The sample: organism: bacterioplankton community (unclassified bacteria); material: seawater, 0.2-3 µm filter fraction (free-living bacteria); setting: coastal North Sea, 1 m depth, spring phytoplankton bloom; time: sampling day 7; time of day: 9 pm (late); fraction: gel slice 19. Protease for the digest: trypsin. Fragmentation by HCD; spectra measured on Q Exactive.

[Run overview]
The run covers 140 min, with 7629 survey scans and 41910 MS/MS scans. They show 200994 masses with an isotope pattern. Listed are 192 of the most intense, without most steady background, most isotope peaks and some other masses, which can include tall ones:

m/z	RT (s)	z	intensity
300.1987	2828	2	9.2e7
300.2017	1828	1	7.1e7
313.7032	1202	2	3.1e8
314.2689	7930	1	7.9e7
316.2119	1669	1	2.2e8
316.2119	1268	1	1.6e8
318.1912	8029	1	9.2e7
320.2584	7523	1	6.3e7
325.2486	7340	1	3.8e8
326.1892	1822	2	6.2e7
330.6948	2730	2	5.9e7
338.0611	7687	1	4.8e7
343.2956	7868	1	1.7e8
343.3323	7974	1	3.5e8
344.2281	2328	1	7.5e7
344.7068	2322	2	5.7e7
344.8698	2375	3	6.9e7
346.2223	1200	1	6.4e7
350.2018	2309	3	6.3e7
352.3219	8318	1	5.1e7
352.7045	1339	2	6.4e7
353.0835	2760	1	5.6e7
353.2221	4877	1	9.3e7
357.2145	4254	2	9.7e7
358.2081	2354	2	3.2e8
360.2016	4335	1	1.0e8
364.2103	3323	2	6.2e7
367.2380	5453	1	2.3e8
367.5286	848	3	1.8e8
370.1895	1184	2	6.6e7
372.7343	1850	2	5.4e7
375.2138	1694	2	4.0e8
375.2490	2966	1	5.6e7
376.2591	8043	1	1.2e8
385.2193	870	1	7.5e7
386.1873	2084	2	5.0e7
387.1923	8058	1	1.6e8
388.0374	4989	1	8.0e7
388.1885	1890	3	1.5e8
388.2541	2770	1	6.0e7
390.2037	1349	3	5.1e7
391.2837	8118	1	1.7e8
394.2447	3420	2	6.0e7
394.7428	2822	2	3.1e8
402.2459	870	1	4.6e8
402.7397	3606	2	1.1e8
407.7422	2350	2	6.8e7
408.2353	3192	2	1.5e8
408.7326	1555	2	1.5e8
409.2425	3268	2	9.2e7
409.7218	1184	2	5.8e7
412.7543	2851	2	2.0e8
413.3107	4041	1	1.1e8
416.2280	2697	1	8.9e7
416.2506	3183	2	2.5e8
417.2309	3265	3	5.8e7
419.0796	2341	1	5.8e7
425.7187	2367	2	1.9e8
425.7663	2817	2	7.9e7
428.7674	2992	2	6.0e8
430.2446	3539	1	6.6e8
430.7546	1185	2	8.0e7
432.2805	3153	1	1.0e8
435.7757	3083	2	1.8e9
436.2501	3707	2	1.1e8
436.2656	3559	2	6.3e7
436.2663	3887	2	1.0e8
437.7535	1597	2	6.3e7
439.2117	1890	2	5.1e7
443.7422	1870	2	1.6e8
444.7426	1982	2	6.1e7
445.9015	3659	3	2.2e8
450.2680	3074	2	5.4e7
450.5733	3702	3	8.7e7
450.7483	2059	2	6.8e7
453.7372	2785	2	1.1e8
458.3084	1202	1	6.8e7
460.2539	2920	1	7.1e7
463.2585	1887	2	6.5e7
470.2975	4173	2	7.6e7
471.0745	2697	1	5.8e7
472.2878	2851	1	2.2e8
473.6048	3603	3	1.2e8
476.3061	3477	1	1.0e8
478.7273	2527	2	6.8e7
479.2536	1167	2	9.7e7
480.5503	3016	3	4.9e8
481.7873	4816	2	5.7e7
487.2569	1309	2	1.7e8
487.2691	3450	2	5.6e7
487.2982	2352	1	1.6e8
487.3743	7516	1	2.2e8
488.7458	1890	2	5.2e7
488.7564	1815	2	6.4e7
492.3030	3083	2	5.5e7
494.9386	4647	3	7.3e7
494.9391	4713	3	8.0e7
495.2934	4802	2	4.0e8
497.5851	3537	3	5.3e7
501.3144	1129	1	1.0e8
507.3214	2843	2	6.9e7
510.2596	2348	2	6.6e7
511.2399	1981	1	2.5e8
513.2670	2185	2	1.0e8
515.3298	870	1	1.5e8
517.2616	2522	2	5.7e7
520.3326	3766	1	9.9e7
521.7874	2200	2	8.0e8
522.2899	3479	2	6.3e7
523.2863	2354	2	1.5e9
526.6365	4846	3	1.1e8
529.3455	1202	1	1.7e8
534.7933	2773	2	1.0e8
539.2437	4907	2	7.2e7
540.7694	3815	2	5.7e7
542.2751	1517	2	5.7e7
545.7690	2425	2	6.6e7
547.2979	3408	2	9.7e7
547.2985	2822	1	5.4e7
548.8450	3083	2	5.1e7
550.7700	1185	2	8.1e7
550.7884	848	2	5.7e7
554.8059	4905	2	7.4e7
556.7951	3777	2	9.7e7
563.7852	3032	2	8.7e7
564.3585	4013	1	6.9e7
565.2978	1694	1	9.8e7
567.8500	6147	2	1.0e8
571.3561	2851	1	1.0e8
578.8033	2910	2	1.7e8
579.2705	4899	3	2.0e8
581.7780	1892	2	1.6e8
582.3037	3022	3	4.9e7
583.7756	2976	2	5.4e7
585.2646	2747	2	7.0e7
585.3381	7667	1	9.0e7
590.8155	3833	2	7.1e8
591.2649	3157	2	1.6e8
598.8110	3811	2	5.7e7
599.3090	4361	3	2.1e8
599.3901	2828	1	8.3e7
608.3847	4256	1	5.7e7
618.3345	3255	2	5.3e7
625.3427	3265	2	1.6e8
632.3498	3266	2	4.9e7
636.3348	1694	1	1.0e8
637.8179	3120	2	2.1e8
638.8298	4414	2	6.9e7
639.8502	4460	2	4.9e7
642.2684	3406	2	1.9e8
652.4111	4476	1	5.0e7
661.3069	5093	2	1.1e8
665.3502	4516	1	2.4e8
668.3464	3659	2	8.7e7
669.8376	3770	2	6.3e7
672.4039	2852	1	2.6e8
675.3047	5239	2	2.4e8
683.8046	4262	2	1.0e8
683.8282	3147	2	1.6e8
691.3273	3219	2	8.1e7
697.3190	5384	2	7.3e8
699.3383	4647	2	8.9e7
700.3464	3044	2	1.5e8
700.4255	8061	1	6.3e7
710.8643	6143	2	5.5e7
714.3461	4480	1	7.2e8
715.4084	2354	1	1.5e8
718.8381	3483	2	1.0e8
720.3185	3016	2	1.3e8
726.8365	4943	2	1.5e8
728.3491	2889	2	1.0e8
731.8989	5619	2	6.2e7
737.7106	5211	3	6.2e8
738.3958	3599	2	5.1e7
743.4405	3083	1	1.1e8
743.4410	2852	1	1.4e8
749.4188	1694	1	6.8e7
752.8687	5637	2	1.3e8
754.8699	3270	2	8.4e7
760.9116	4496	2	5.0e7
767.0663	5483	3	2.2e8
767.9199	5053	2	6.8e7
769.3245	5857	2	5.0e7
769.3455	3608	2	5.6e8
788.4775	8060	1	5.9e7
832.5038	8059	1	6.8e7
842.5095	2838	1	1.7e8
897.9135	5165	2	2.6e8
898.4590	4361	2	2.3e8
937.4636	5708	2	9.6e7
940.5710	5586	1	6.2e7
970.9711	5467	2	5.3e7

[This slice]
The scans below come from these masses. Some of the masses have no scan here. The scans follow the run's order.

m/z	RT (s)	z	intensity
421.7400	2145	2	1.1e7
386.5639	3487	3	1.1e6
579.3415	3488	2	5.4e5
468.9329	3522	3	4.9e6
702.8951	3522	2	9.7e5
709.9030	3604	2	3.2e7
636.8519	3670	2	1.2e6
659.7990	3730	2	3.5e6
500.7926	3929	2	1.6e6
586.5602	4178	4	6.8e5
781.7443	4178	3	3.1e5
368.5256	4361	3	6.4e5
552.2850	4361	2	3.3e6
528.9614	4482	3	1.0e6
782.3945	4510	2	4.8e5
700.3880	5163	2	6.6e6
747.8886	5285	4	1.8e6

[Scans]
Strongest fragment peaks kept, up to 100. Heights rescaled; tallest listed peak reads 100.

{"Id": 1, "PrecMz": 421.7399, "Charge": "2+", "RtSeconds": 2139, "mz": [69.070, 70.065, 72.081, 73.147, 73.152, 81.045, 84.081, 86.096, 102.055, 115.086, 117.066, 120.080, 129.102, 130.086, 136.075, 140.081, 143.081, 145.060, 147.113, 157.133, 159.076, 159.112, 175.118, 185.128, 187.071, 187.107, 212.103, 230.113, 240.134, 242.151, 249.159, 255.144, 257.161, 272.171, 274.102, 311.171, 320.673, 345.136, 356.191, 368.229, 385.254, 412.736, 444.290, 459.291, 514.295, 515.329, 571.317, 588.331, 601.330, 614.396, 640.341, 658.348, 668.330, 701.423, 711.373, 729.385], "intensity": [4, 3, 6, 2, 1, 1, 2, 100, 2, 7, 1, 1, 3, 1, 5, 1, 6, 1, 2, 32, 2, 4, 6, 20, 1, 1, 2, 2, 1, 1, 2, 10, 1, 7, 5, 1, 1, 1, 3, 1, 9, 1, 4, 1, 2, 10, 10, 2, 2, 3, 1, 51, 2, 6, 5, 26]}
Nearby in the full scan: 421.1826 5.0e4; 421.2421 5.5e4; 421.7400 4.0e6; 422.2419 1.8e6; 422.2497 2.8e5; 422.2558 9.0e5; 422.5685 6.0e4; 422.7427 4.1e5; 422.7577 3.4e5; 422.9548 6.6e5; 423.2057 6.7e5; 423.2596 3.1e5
Explained peaks: no ion series assigned
Peptide candidates: no confident match

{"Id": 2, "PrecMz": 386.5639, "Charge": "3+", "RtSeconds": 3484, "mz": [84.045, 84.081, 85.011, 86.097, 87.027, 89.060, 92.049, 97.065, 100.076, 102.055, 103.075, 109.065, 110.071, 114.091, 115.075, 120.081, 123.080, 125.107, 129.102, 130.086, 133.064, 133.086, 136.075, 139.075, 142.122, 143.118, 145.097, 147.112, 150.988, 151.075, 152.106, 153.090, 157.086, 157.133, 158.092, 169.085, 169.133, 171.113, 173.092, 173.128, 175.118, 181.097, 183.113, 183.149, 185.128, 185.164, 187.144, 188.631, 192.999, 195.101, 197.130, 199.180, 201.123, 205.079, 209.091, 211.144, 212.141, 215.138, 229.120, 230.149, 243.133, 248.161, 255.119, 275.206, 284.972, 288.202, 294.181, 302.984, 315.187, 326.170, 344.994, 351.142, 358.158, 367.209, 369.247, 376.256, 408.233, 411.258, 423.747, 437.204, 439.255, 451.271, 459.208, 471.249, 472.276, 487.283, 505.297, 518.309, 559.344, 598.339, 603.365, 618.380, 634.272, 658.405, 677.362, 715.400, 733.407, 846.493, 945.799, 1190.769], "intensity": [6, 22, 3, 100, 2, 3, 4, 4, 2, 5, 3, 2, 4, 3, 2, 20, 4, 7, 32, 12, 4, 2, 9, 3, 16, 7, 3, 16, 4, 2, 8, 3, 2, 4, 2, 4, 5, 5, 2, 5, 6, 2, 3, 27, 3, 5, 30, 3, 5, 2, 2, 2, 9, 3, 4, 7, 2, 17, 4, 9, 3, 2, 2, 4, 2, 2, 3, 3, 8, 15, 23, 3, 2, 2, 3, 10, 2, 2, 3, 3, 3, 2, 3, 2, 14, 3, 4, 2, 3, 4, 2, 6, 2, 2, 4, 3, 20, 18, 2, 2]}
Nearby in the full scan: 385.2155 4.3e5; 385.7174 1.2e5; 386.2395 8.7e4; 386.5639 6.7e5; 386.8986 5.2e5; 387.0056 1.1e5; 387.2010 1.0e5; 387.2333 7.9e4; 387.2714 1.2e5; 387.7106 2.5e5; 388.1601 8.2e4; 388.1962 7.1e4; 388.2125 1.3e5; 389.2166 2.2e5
Explained peaks: 147.112 -> y_1 +K | 275.206 -> y_2 +K | 376.256 -> y_3 +T | 188.631 -> y_3++ | 505.297 -> y_4 +E | 618.380 -> y_5 +I | 733.407 -> y_6 +D | 367.209 -> y_6++ | 846.493 -> y_7 +L | 423.747 -> y_7++ | 472.276 -> y_8++ +P | 315.187 -> y_8+++ | 215.138 -> b_2 +LT | 129.102 -> y_1-H2O | 130.086 -> y_1-NH3 | 487.283 -> y_4-H2O | 715.400 -> y_6-H2O | 197.130 -> b_2-H2O | 294.181 -> b_3-H2O | 187.144 -> a_2 | 326.170 -> internal PLD | 358.158 -> internal DIE | 439.255 -> internal PLDI | 459.208 -> internal DIET | 84.045 -> Imm-E-H2O | 84.081 -> Imm-K-NH3 | 86.097 -> Imm-L/I | 102.055 -> Imm-E
Peptide candidates:
* LTPLDIETKK - very strong

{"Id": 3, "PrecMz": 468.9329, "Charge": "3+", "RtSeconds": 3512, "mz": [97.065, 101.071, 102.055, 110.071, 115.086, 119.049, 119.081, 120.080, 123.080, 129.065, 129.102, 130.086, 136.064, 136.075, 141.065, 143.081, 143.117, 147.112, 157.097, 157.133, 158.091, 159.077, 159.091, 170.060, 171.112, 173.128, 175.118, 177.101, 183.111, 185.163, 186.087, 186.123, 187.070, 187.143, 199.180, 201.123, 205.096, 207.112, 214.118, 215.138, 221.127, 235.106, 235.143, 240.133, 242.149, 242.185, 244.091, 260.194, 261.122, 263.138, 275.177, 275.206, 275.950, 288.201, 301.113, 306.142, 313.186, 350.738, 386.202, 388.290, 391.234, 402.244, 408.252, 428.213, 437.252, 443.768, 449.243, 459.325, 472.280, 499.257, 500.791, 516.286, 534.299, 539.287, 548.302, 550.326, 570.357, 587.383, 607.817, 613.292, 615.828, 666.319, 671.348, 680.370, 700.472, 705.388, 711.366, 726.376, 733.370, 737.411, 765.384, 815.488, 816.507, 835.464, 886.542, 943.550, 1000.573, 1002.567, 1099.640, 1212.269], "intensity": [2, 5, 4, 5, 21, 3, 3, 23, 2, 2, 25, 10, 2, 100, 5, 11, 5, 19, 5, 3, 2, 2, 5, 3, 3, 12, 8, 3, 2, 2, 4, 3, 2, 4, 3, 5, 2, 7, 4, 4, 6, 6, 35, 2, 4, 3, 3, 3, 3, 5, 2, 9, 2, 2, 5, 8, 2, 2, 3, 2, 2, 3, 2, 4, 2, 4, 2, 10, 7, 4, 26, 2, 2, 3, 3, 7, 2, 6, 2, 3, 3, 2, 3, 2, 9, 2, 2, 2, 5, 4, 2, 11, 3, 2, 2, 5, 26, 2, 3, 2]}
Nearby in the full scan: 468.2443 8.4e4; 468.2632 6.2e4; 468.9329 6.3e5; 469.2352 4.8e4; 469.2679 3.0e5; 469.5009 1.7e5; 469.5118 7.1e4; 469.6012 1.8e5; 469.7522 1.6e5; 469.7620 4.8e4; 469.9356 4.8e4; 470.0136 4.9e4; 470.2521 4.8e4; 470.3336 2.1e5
Explained peaks: 147.112 -> y_1 +K | 275.206 -> y_2 +K | 388.290 -> y_3 +L | 459.325 -> y_4 +A | 587.383 -> y_5 +Q | 700.472 -> y_6 +L | 350.738 -> y_6++ | 815.488 -> y_7 +D | 408.252 -> y_7++ | 886.542 -> y_8 +A | 443.768 -> y_8++ | 943.550 -> y_9 +G | 472.280 -> y_9++ | 1000.573 -> y_10 +G | 500.791 -> y_10++ | 1099.640 -> y_11 +V | 550.326 -> y_11++ | 143.081 -> b_2 +AA | 306.142 -> b_3 +Y | 129.102 -> y_1-H2O | 130.086 -> y_1-NH3 | 570.357 -> y_5-NH3 | 115.086 -> a_2 | 129.065 -> internal GA | 157.097 -> internal VG | 159.077 -> internal AD-CO | 186.087 -> internal GGA | 187.070 -> internal AD | 207.112 -> internal AY-CO | 214.118 -> internal VGG | 235.106 -> internal AY | 235.143 -> internal YV-CO | 242.149 -> internal LQ | 242.185 -> internal LK | 244.091 -> internal GAD | 263.138 -> internal YV | 301.113 -> internal GGAD | 313.186 -> internal LQA | 428.213 -> internal ADLQ | 101.071 -> Imm-Q | 136.075 -> Imm-Y
Peptide candidates:
* AAYVGGADLQALKK - very strong

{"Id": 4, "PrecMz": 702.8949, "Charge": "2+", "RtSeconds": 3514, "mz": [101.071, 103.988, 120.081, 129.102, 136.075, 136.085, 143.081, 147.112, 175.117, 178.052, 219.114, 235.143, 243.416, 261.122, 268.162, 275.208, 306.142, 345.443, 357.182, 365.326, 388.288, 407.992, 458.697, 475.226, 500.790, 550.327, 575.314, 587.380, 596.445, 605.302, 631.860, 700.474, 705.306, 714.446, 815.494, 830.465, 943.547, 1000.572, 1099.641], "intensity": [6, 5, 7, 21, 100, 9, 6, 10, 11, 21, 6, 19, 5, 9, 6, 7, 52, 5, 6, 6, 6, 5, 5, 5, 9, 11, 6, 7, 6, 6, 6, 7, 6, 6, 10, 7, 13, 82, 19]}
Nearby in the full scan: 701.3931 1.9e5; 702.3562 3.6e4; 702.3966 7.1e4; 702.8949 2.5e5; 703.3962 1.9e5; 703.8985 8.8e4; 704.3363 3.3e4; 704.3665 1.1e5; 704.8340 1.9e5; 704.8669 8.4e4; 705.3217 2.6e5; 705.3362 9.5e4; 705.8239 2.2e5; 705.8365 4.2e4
The same neutral mass as scan 3, at another charge and at about the same time. The peaks in common include that scan's y_5, y_6, y_7, y_9, y_10, y_10++, y_11 and y_11++.
Explained peaks: 147.112 -> y_1 +K | 275.208 -> y_2 +K | 388.288 -> y_3 +L | 587.380 -> y_5 +QA | 700.474 -> y_6 +L | 815.494 -> y_7 +D | 943.547 -> y_9 +GA | 1000.572 -> y_10 +G | 500.790 -> y_10++ | 1099.641 -> y_11 +V | 550.327 -> y_11++ | 631.860 -> y_12++ +Y | 143.081 -> b_2 +AA | 306.142 -> b_3 +Y | 705.306 -> b_8 | 129.102 -> y_1-H2O | 101.071 -> Imm-Q | 136.075 -> Imm-Y
Peptide candidates:
* AAYVGGADLQALKK - very strong

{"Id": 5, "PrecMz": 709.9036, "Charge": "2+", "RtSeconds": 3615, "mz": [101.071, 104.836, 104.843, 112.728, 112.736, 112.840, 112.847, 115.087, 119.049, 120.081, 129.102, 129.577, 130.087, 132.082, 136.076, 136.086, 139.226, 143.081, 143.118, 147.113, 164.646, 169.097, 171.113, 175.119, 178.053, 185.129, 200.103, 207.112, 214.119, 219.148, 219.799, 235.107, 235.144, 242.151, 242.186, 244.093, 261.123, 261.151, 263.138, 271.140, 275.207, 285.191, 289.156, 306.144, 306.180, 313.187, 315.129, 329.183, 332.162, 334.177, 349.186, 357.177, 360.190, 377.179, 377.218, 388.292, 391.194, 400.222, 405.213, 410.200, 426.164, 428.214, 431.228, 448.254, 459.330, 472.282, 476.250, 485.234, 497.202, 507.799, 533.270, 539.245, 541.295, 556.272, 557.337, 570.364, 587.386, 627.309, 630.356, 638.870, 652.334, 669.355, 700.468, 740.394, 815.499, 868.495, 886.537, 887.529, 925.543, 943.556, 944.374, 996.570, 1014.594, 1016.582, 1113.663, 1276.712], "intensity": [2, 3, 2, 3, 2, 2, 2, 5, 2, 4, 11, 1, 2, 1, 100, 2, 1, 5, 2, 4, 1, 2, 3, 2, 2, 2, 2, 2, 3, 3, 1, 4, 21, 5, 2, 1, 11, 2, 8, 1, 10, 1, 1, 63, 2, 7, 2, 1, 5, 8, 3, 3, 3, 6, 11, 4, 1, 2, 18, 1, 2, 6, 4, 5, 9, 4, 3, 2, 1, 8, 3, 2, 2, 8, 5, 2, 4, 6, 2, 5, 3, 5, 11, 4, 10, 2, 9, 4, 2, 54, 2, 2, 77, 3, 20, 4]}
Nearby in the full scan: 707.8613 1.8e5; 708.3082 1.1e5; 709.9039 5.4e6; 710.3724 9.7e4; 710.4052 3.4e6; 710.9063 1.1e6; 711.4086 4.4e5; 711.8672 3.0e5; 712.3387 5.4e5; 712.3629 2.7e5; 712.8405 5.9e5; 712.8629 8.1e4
Explained peaks: no ion series assigned
Peptide candidates: unassigned

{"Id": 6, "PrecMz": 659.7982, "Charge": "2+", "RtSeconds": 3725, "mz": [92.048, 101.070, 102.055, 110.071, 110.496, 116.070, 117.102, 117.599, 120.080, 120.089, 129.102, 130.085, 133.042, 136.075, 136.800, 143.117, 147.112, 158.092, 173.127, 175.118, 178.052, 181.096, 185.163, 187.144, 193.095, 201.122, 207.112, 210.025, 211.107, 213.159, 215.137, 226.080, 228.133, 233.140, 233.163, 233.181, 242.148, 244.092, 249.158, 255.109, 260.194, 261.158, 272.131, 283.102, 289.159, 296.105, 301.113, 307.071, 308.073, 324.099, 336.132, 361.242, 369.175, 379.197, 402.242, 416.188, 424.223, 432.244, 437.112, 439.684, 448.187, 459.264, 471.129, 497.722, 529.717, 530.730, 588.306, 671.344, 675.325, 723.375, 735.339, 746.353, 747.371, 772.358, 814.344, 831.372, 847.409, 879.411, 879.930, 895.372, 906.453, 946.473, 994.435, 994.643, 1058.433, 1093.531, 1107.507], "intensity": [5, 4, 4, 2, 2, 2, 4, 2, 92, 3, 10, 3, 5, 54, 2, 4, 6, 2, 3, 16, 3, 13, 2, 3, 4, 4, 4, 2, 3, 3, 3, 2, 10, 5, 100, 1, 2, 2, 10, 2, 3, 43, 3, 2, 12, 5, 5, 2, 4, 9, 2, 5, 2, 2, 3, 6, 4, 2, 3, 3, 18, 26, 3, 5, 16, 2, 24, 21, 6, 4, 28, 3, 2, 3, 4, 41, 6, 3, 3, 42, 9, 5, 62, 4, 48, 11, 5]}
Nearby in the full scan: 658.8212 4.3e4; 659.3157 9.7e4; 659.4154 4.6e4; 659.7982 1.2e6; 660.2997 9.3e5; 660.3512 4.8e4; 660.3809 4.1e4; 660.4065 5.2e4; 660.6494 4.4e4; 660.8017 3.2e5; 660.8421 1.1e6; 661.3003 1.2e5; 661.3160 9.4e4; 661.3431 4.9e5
Explained peaks: 175.118 -> y_1 +R | 289.159 -> y_2 +N | 402.242 -> y_3 +I | 459.264 -> y_4 +G | 588.306 -> y_5 +E | 735.339 -> y_6 +M[Oxidation] | 895.372 -> y_7 +C[Carbamidomethyl] | 448.187 -> y_7++ | 1058.433 -> y_8 +Y | 529.717 -> y_8++ | 261.158 -> b_2 +FL | 424.223 -> b_3 +Y | 158.092 -> y_1-NH3 | 272.131 -> y_2-NH3 | 671.344 -> y_6-CH4SO | 831.372 -> y_7-CH4SO | 416.188 -> y_7-CH4SO++ | 994.435 -> y_8-CH4SO | 497.722 -> y_8-CH4SO++ | 233.163 -> a_2 | 228.133 -> internal IN | 296.105 -> internal YC[Carbamidomethyl]-CO | 308.073 -> internal C[Carbamidomethyl]M[Oxidation] | 324.099 -> internal YC[Carbamidomethyl] | 437.112 -> internal C[Carbamidomethyl]M[Oxidation]E | 102.055 -> Imm-E | 120.080 -> Imm-F | 133.042 -> Imm-C(cam) | 136.075 -> Imm-Y
Peptide candidates:
* FLYC[Carbamidomethyl]M[Oxidation]EGINR - very strong

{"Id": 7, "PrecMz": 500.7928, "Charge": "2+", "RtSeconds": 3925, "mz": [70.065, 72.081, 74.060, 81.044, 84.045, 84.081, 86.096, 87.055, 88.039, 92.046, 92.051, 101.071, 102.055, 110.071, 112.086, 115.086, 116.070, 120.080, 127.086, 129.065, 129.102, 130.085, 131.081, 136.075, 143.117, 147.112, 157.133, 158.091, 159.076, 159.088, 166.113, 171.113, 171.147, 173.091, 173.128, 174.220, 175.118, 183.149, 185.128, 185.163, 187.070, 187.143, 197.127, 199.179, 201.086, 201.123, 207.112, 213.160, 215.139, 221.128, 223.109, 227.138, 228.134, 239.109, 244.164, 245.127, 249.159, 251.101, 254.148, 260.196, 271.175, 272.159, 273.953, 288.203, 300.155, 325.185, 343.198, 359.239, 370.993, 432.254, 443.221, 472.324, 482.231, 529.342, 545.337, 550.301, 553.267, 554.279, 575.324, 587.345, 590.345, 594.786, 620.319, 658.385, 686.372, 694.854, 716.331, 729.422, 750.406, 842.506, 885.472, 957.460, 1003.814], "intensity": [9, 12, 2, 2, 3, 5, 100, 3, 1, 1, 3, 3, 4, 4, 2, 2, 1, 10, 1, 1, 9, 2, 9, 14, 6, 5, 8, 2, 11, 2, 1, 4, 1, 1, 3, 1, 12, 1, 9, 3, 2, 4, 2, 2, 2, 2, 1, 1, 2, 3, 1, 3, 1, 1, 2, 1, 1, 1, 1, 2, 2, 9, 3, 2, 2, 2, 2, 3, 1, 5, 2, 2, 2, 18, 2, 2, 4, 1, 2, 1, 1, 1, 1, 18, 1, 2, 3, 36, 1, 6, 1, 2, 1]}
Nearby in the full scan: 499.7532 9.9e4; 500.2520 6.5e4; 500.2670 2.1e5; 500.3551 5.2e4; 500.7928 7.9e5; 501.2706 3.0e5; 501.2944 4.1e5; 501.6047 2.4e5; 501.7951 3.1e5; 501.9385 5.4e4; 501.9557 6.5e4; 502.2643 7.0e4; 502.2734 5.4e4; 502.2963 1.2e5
Explained peaks: 175.118 -> y_1 +R | 288.203 -> y_2 +L | 359.239 -> y_3 +A | 472.324 -> y_4 +L | 529.342 -> y_5 +G | 658.385 -> y_6 +E | 729.422 -> y_7 +A | 842.506 -> y_8 +I | 159.076 -> b_2 +SA | 272.159 -> b_3 +I | 343.198 -> b_4 +A | 158.091 -> y_1-NH3 | 271.175 -> y_2-NH3 | 254.148 -> b_3-H2O | 325.185 -> b_4-H2O | 131.081 -> a_2 | 244.164 -> a_3 | 143.117 -> internal GL-CO | 157.133 -> internal AI-CO | 171.113 -> internal GL | 173.091 -> internal AE-CO | 185.128 -> internal AI | 187.070 -> internal EG | 201.086 -> internal AE | 300.155 -> internal EGL | 84.045 -> Imm-E-H2O | 86.096 -> Imm-L/I | 102.055 -> Imm-E | 112.086 -> Imm-R-NH3
Peptide candidates:
* SAIAEGLALR - very strong

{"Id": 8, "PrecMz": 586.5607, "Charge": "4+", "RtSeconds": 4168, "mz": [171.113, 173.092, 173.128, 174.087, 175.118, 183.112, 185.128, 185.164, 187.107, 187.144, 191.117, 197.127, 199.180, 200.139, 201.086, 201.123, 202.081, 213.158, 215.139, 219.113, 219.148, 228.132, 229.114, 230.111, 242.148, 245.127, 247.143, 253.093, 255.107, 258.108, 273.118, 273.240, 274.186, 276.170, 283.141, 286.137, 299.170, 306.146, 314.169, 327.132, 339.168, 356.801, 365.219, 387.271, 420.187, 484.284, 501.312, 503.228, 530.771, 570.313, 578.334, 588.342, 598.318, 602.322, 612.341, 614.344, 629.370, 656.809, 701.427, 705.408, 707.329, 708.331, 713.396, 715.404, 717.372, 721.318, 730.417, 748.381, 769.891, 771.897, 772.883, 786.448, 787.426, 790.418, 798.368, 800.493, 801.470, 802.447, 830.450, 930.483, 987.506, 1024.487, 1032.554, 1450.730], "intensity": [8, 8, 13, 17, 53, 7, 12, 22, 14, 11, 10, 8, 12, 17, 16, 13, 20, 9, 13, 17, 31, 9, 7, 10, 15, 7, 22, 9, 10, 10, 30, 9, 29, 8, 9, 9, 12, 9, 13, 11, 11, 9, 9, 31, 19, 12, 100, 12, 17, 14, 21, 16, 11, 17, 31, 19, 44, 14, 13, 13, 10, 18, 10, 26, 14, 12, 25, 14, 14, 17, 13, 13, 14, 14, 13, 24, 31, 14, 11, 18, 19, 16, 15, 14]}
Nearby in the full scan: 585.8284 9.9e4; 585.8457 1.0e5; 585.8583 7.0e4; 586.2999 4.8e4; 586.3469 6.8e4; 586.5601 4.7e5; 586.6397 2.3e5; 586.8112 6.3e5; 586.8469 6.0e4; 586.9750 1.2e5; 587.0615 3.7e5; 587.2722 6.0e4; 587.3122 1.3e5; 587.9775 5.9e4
Explained peaks: 175.118 -> y_1 +R | 274.186 -> y_2 +V | 387.271 -> y_3 +L | 501.312 -> y_4 +N | 629.370 -> y_5 +Q | 730.417 -> y_6 +T | 1450.730 -> y_13 | 202.081 -> b_2 +NS | 273.118 -> b_3 +A | 420.187 -> b_4 +F | 484.284 -> y_4-NH3 | 612.341 -> y_5-NH3 | 713.396 -> y_6-NH3 | 830.450 -> y_15-H2O++ | 255.107 -> b_3-H2O | 174.087 -> a_2 | 245.127 -> a_3 | 306.146 -> internal SAF
Peptide candidates:
* NSAFVFVKPHANTEATQNLVR - very strong

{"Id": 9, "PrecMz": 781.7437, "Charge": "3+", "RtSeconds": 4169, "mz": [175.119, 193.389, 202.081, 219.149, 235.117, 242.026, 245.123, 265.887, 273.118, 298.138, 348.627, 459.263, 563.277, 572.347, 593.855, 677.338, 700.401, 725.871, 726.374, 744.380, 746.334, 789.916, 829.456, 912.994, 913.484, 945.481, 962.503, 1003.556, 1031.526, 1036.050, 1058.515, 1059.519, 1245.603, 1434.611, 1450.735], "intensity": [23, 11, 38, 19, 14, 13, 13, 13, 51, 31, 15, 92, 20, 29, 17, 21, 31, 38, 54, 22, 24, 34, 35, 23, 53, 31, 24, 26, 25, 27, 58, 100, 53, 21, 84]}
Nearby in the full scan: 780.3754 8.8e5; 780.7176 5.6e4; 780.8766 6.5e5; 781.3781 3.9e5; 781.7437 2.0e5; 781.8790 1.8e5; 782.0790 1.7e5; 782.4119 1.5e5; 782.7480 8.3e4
The same neutral mass as scan 8, in a different charge state and at about the same time. The peaks in common include that scan's b_2, b_3, y_1 and y_13.
Explained peaks: 175.119 -> y_1 +R | 677.338 -> y_12++ | 1450.735 -> y_13 +P | 725.871 -> y_13++ | 789.916 -> y_14++ +K | 912.994 -> y_16++ +FV | 1036.050 -> y_18++ +FV | 202.081 -> b_2 +NS | 273.118 -> b_3 +A | 245.123 -> a_3 | 726.374 -> y_13++ M+1
Peptide candidates:
* NSAFVFVKPHANTEATQNLVR - strong

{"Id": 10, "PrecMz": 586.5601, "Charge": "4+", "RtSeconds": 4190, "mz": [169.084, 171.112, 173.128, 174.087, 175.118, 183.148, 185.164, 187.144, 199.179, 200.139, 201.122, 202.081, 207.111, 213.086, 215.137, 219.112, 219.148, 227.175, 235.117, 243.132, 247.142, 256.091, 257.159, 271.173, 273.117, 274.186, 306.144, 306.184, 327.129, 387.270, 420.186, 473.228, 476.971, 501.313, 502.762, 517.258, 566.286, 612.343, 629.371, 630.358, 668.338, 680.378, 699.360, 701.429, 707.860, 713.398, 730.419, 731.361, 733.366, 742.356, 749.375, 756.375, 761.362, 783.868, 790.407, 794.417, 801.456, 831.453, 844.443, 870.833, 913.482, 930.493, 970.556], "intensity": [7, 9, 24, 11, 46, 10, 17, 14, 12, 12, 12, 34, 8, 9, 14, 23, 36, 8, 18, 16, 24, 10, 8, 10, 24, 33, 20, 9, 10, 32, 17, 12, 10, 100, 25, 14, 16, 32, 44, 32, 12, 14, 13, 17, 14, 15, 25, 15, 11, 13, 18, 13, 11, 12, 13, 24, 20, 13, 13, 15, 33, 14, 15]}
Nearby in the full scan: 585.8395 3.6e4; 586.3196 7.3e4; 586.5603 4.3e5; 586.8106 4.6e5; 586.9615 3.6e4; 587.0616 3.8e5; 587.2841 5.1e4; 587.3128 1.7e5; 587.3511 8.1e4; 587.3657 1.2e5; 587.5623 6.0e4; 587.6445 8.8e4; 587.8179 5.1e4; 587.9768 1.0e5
The same neutral mass as scan 9, in a different charge state and at about the same time. The peaks in common include scan 9's b_2, b_3 and y_1.
Explained peaks: 175.118 -> y_1 +R | 274.186 -> y_2 +V | 387.270 -> y_3 +L | 501.313 -> y_4 +N | 629.371 -> y_5 +Q | 730.419 -> y_6 +T | 801.456 -> y_7 +A | 930.493 -> y_8 +E | 202.081 -> b_2 +NS | 273.117 -> b_3 +A | 420.186 -> b_4 +F | 257.159 -> y_2-NH3 | 612.343 -> y_5-NH3 | 713.398 -> y_6-NH3 | 668.338 -> y_12-H2O++ | 256.091 -> b_3-NH3 | 174.087 -> a_2 | 219.112 -> internal AF | 219.148 -> internal FV-CO | 235.117 -> internal PH | 247.142 -> internal FV | 306.144 -> internal SAF
Peptide candidates:
* NSAFVFVKPHANTEATQNLVR - very strong

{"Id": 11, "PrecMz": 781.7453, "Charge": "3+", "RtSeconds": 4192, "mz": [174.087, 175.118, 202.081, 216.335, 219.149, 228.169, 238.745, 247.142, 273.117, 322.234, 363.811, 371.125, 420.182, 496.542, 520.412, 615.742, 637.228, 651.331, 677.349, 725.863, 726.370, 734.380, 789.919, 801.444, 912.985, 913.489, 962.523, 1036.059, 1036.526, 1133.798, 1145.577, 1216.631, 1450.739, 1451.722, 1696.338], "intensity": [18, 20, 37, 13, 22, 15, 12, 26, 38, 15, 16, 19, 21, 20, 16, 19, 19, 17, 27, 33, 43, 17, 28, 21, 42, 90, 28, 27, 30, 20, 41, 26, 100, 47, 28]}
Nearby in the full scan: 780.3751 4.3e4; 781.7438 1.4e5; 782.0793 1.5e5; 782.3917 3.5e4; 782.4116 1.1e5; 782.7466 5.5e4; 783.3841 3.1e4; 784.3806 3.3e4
Same neutral mass as scan 8, in a different charge state and at about the same time. The peaks in common include scan 8's b_2, b_3, b_4, y_1 and y_13.
Explained peaks: 175.118 -> y_1 +R | 801.444 -> y_7 | 1145.577 -> y_10 +NTE | 1216.631 -> y_11 +A | 677.349 -> y_12++ +H | 1450.739 -> y_13 +P | 725.863 -> y_13++ | 789.919 -> y_14++ +K | 912.985 -> y_16++ +FV | 962.523 -> y_17++ +V | 1036.059 -> y_18++ +F | 202.081 -> b_2 +NS | 273.117 -> b_3 +A | 420.182 -> b_4 +F | 913.489 -> y_8-NH3 | 174.087 -> a_2 | 219.149 -> internal FV-CO | 228.169 -> internal VK | 247.142 -> internal FV | 726.370 -> y_13++ M+1
Peptide candidates:
* NSAFVFVKPHANTEATQNLVR - very strong

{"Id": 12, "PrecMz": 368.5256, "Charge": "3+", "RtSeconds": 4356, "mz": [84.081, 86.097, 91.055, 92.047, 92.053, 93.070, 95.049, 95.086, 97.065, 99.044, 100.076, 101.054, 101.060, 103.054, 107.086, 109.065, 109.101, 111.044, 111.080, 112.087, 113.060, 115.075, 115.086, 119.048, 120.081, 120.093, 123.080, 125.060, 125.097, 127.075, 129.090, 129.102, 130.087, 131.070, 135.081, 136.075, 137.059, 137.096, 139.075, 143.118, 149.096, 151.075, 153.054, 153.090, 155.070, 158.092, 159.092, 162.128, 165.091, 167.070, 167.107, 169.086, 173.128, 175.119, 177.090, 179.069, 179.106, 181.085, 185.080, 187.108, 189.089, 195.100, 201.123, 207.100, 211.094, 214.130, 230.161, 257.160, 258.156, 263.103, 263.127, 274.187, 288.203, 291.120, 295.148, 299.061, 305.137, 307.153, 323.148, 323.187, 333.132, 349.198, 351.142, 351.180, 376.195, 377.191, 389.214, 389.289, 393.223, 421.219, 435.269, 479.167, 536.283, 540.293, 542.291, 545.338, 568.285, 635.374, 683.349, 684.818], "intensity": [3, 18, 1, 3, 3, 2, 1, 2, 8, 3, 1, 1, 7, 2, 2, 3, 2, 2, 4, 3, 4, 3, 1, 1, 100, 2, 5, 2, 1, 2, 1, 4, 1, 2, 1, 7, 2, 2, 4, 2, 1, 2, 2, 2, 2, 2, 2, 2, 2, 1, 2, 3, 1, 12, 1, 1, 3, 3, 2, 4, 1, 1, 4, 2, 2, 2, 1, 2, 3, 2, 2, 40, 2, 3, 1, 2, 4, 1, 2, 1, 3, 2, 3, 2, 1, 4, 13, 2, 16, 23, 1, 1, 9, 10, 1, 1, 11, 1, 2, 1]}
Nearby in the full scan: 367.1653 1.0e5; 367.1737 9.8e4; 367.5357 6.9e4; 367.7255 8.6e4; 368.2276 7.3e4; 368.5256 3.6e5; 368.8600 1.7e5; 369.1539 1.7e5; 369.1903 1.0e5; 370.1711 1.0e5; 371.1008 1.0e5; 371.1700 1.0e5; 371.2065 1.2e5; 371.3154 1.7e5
Explained peaks: 175.119 -> y_1 +R | 274.187 -> y_2 +V | 389.214 -> y_3 +D | 536.283 -> y_4 +F | 683.349 -> y_5 +F | 258.156 -> b_2 +RT | 421.219 -> b_3 +Y | 568.285 -> b_4 +F | 158.092 -> y_1-NH3 | 257.160 -> y_2-NH3 | 230.161 -> a_2 | 393.223 -> a_3 | 540.293 -> a_4 | 263.103 -> internal FD | 112.087 -> Imm-R-NH3 | 120.081 -> Imm-F | 136.075 -> Imm-Y
Peptide candidates:
* RTYFFDVR - very strong

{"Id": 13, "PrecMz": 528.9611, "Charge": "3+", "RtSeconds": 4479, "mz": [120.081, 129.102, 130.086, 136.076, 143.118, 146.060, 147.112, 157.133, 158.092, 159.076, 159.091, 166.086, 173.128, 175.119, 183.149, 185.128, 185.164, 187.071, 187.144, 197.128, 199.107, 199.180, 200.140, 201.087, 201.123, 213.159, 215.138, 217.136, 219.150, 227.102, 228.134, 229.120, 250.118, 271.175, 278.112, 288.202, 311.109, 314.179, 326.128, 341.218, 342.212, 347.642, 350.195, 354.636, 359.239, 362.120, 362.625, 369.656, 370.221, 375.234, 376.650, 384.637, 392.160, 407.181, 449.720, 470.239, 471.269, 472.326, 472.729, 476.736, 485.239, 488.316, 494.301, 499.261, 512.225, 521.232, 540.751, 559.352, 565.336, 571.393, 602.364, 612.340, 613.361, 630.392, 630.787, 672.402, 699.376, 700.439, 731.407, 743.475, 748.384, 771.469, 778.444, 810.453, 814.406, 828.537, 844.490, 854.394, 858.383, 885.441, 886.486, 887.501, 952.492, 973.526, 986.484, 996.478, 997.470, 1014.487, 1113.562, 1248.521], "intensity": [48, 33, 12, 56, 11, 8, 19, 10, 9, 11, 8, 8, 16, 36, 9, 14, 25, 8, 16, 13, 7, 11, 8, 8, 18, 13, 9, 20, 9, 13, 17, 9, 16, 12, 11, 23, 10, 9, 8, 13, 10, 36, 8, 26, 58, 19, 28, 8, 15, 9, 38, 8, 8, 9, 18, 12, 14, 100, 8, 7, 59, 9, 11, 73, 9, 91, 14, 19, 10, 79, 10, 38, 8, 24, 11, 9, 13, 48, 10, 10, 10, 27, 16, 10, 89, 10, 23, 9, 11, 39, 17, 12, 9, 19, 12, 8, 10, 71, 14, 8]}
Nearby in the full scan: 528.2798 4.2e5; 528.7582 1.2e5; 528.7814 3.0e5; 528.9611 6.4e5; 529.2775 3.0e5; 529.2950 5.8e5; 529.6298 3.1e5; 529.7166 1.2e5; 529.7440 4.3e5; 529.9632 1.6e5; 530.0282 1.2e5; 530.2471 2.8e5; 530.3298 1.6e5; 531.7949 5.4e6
Explained peaks: 175.119 -> y_1 +R | 288.202 -> y_2 +I | 359.239 -> y_3 +A | 472.326 -> y_4 +L | 571.393 -> y_5 +V | 700.439 -> y_6 +E | 771.469 -> y_7 +A | 886.486 -> y_8 +D | 973.526 -> y_9 +S | 370.221 -> b_3 +RVN | 499.261 -> b_4 +E | 612.340 -> b_5 +L | 699.376 -> b_6 +S | 350.195 -> b_6++ | 814.406 -> b_7 +D | 885.441 -> b_8 +A | 1014.487 -> b_9 +E | 1113.562 -> b_10 +V | 158.092 -> y_1-NH3 | 271.175 -> y_2-NH3 | 342.212 -> y_3-NH3 | 120.081 -> b_2-NH3++ | 996.478 -> b_9-H2O | 997.470 -> b_9-NH3 | 471.269 -> a_4 | 986.484 -> a_9 | 157.133 -> internal LA-CO | 159.076 -> internal DA-CO | 173.128 -> internal LS-CO | 185.128 -> internal LA | 185.164 -> internal VL-CO | 187.071 -> internal DA | 201.087 -> internal AE | 201.123 -> internal LS | 213.159 -> internal VL | 229.120 -> internal EV
Peptide candidates:
* RVNELSDAEVLAIR - very strong

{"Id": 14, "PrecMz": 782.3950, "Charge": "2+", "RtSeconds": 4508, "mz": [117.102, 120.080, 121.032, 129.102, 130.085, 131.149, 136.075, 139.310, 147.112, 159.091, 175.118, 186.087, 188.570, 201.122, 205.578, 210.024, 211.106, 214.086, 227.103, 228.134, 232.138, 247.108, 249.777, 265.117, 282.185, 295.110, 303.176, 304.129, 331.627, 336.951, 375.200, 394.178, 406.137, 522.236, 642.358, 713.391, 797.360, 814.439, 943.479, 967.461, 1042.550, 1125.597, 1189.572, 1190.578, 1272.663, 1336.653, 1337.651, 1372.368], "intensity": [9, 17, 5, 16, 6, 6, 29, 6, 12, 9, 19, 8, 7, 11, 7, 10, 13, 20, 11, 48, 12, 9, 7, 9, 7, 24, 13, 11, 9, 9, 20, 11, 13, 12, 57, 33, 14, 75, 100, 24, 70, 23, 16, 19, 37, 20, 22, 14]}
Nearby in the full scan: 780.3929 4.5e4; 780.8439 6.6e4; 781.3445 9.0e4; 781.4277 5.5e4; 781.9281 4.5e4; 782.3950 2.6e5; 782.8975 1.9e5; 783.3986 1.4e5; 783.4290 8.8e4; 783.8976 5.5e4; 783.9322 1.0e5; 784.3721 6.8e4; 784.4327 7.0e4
Explained peaks: 175.118 -> y_1 +R | 232.138 -> y_2 +G | 303.176 -> y_3 +A | 642.358 -> y_6 +PEL | 713.391 -> y_7 +A | 814.439 -> y_8 +T | 943.479 -> y_9 +E | 1042.550 -> y_10 +V | 1189.572 -> y_11 +M[Oxidation] | 1336.653 -> y_12 +F | 228.134 -> b_2 +VQ | 375.200 -> b_3 +F | 522.236 -> b_4 +M[Oxidation] | 211.106 -> b_2-NH3 | 227.103 -> internal PE | 247.108 -> internal M[Oxidation]V | 295.110 -> internal FM[Oxidation] | 394.178 -> internal FM[Oxidation]V | 120.080 -> Imm-F | 1190.578 -> y_11 M+1 | 1337.651 -> y_12 M+1
Peptide candidates:
* VQFM[Oxidation]VETAPELAGR - very strong

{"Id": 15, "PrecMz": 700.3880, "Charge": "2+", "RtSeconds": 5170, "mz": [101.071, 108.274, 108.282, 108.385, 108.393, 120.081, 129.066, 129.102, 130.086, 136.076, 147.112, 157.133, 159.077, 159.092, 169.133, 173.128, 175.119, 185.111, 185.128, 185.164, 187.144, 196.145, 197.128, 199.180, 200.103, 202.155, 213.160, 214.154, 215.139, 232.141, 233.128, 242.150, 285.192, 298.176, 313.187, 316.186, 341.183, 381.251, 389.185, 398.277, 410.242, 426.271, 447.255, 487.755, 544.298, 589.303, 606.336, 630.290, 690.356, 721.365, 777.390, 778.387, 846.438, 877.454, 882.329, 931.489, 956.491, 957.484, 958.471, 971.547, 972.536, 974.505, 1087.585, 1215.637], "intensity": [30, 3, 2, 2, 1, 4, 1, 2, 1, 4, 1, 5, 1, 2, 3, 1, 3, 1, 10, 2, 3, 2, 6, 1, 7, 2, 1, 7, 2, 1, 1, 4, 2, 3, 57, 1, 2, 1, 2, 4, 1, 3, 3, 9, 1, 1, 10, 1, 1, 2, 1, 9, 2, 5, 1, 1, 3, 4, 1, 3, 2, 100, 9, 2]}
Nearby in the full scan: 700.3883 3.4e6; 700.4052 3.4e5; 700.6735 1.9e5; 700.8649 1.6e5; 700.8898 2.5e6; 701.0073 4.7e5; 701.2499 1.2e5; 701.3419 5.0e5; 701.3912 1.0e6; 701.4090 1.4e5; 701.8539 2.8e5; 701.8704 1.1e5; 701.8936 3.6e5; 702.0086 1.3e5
Explained peaks: 175.119 -> y_1 +R | 232.141 -> y_2 +G | 606.336 -> y_5 +NFL | 721.365 -> y_6 +D | 778.387 -> y_7 +G | 877.454 -> y_8 +V | 974.505 -> y_9 +P | 487.755 -> y_9++ | 1087.585 -> y_10 +I | 544.298 -> y_10++ | 1215.637 -> y_11 +Q | 185.128 -> b_2 +IA | 313.187 -> b_3 +Q | 426.271 -> b_4 +I | 589.303 -> y_5-NH3 | 956.491 -> y_9-H2O | 957.484 -> y_9-NH3 | 157.133 -> a_2 | 285.192 -> a_3 | 398.277 -> a_4 | 169.133 -> internal PV-CO | 197.128 -> internal PV | 200.103 -> internal AQ | 214.154 -> internal QI-CO | 242.150 -> internal QI | 410.242 -> internal AQIP | 630.290 -> internal PVGDNF | 101.071 -> Imm-Q | 120.081 -> Imm-F
Peptide candidates:
* IAQIPVGDNFLGR - very strong

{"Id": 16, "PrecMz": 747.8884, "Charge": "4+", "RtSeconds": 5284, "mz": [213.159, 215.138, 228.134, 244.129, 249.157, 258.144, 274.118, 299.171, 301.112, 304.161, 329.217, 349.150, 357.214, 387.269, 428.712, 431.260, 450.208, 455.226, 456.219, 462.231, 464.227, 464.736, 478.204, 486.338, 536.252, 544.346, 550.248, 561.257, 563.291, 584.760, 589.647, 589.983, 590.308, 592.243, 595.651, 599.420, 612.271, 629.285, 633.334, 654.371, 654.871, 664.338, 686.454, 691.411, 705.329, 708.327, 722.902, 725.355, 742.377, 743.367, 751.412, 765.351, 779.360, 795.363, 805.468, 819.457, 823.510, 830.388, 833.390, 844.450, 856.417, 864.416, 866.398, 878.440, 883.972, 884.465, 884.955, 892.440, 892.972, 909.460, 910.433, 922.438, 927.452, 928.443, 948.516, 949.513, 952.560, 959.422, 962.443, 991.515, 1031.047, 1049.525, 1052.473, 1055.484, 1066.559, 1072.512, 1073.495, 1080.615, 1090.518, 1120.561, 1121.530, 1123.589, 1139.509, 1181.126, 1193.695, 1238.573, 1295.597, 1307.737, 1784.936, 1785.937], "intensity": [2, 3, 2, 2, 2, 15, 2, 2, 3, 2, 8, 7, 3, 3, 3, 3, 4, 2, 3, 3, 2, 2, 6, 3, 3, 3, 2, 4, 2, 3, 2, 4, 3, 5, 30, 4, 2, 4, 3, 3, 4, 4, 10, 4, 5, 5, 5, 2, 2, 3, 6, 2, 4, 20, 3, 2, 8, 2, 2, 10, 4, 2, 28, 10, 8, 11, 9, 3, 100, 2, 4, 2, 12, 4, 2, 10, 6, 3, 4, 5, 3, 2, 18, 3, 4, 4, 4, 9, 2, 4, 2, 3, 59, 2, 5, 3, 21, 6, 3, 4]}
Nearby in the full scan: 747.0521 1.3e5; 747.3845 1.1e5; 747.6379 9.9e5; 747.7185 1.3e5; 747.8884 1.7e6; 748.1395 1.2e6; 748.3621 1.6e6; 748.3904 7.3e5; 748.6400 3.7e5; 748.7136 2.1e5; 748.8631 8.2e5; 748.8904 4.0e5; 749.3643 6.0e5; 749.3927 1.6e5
Explained peaks: 387.269 -> y_3 +LVR | 486.338 -> y_4 +V | 599.420 -> y_5 +I | 686.454 -> y_6 +S | 823.510 -> y_7 +H | 952.560 -> y_8 +E | 1080.615 -> y_9 +Q | 1193.695 -> y_10 +L | 1307.737 -> y_11 +N | 654.371 -> y_11++ | 722.902 -> y_12++ +H | 751.412 -> y_13++ +G | 844.450 -> y_15++ +GE | 563.291 -> y_15+++ | 1784.936 -> y_16 +P | 892.972 -> y_16++ | 595.651 -> y_16+++ | 949.513 -> y_17++ +I | 633.334 -> y_17+++ | 1031.047 -> y_18++ +Y | 1066.559 -> y_19++ +A | 1123.589 -> y_20++ +N | 215.138 -> b_2 +LT | 629.285 -> b_6 | 742.377 -> b_7 +I | 856.417 -> b_8 +N | 927.452 -> b_9 +A | 1090.518 -> b_10 +Y | 883.972 -> y_16-H2O++ | 884.465 -> y_16-NH3++ | 725.355 -> b_7-NH3 | 910.433 -> b_9-NH3 | 1072.512 -> b_10-H2O | 1073.495 -> b_10-NH3 | 213.159 -> internal IV | 228.134 -> internal IN | 299.171 -> internal INA | 301.112 -> internal GNE | 349.150 -> internal NAY | 462.231 -> internal INAY | 478.204 -> internal PGEGH | 592.243 -> internal PGEGHN | 654.871 -> y_11++ M+1 | 1785.937 -> y_16 M+1
Peptide candidates:
* LTNGNEINAYIPGEGHNLQEHSIVLVR selected as M+1 - very strong

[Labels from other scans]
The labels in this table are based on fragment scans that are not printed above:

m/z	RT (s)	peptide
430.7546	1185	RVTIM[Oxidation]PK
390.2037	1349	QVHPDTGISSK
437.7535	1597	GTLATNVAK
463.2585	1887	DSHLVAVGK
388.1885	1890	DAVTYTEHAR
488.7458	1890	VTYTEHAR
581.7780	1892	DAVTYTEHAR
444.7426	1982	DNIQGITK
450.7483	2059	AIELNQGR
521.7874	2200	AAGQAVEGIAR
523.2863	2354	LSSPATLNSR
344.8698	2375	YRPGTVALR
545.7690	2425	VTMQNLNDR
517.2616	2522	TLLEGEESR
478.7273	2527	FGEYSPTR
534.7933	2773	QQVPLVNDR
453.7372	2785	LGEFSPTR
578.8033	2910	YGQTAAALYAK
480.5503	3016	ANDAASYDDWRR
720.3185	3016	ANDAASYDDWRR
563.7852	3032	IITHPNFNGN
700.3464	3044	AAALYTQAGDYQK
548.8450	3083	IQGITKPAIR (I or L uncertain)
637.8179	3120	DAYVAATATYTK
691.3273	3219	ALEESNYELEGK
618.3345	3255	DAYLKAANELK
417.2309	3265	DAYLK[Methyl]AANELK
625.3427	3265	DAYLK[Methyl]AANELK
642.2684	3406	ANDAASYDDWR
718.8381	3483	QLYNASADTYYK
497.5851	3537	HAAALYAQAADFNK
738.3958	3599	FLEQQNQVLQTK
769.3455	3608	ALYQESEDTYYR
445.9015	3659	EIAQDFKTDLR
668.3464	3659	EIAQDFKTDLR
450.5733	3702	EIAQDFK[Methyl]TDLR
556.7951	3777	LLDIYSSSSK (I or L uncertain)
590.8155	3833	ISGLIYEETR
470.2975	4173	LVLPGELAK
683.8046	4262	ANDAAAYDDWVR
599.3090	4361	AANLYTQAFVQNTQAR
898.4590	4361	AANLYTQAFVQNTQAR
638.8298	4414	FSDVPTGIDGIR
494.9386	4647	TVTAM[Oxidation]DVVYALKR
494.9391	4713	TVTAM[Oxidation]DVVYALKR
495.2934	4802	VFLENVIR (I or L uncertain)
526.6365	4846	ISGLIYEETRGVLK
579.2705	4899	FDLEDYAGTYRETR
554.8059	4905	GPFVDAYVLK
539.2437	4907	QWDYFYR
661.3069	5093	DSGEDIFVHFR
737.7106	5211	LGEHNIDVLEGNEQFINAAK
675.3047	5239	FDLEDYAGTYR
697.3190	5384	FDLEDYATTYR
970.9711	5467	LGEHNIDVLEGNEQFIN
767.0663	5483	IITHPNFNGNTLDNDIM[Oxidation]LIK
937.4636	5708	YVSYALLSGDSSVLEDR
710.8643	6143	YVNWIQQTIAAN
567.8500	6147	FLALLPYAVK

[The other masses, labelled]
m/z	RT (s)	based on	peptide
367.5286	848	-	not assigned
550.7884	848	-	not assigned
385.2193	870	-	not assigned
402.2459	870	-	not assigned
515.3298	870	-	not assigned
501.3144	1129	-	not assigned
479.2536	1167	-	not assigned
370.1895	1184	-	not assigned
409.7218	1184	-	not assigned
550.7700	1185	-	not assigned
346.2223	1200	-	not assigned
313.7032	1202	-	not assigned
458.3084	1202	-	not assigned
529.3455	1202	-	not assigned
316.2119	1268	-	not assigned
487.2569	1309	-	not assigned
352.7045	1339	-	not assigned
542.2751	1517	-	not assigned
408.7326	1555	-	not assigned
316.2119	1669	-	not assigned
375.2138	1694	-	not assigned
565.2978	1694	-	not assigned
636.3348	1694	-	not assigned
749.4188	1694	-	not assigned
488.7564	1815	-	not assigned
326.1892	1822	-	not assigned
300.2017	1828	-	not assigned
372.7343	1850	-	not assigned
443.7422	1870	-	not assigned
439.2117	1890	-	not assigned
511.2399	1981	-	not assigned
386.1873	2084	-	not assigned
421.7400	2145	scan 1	not assigned
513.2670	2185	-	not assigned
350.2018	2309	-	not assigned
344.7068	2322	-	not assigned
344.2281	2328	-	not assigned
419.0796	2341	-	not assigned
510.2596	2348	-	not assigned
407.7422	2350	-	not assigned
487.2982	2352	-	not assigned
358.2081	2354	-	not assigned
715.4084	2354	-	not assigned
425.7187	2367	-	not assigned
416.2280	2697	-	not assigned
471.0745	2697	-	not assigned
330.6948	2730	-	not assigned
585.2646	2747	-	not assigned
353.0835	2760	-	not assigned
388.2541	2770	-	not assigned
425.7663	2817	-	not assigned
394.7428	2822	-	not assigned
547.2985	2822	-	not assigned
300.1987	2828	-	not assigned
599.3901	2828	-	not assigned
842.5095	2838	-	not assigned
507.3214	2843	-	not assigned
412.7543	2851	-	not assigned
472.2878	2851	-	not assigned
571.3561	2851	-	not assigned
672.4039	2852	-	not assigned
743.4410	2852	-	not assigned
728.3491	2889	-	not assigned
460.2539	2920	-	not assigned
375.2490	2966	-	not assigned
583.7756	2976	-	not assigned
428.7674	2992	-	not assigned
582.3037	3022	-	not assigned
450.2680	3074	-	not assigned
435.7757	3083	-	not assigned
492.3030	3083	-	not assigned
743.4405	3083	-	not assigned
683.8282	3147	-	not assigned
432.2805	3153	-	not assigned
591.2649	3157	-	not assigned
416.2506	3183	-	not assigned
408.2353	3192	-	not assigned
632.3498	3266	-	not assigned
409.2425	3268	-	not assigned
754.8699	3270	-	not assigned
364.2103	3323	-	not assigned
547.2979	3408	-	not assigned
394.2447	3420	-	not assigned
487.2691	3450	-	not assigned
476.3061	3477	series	likely a PEG-type polymer or detergent, one of a series 44.026 Da apart in neutral mass
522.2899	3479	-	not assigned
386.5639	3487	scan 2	LTPLDIETKK
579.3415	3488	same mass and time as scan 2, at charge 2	LTPLDIETKK
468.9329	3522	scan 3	AAYVGGADLQALKK
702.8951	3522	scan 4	AAYVGGADLQALKK
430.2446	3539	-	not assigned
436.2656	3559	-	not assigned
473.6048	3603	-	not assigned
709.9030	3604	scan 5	not assigned
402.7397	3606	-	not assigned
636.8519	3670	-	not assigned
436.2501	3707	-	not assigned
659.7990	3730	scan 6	FLYC[Carbamidomethyl]M[Oxidation]EGINR
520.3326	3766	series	likely a PEG-type polymer or detergent, one of a series 44.026 Da apart in neutral mass
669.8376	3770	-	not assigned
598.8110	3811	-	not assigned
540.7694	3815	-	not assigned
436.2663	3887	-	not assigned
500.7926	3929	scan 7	SAIAEGLALR
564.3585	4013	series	likely a PEG-type polymer or detergent, one of a series 44.026 Da apart in neutral mass
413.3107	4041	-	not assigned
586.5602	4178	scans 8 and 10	NSAFVFVKPHANTEATQNLVR
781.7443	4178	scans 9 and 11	NSAFVFVKPHANTEATQNLVR
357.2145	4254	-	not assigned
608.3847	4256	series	likely a PEG-type polymer or detergent, one of a series 44.026 Da apart in neutral mass
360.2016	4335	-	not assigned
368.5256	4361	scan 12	RTYFFDVR
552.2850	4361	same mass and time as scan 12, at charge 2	RTYFFDVR
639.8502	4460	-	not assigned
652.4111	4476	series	likely a PEG-type polymer or detergent, one of a series 44.026 Da apart in neutral mass
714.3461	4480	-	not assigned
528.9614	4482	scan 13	RVNELSDAEVLAIR
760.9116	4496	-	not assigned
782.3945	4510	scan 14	VQFM[Oxidation]VETAPELAGR
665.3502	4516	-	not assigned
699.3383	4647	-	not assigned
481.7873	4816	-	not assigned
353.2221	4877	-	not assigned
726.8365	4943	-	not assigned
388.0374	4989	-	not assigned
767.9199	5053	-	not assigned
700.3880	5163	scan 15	IAQIPVGDNFLGR
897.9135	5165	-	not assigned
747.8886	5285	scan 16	LTNGNEINAYIPGEGHNLQEHSIVLVR selected as M+1
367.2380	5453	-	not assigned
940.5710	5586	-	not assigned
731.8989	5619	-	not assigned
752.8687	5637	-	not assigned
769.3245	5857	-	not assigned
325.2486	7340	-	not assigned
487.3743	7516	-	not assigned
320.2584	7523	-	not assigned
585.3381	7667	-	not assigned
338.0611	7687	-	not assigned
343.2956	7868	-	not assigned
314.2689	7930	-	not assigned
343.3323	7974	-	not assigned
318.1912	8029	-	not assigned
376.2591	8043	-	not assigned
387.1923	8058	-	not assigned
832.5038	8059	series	likely a PEG-type polymer or detergent, one of a series 44.026 Da apart in neutral mass
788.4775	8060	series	likely a PEG-type polymer or detergent, one of a series 44.026 Da apart in neutral mass
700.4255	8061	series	likely a PEG-type polymer or detergent, one of a series 44.026 Da apart in neutral mass
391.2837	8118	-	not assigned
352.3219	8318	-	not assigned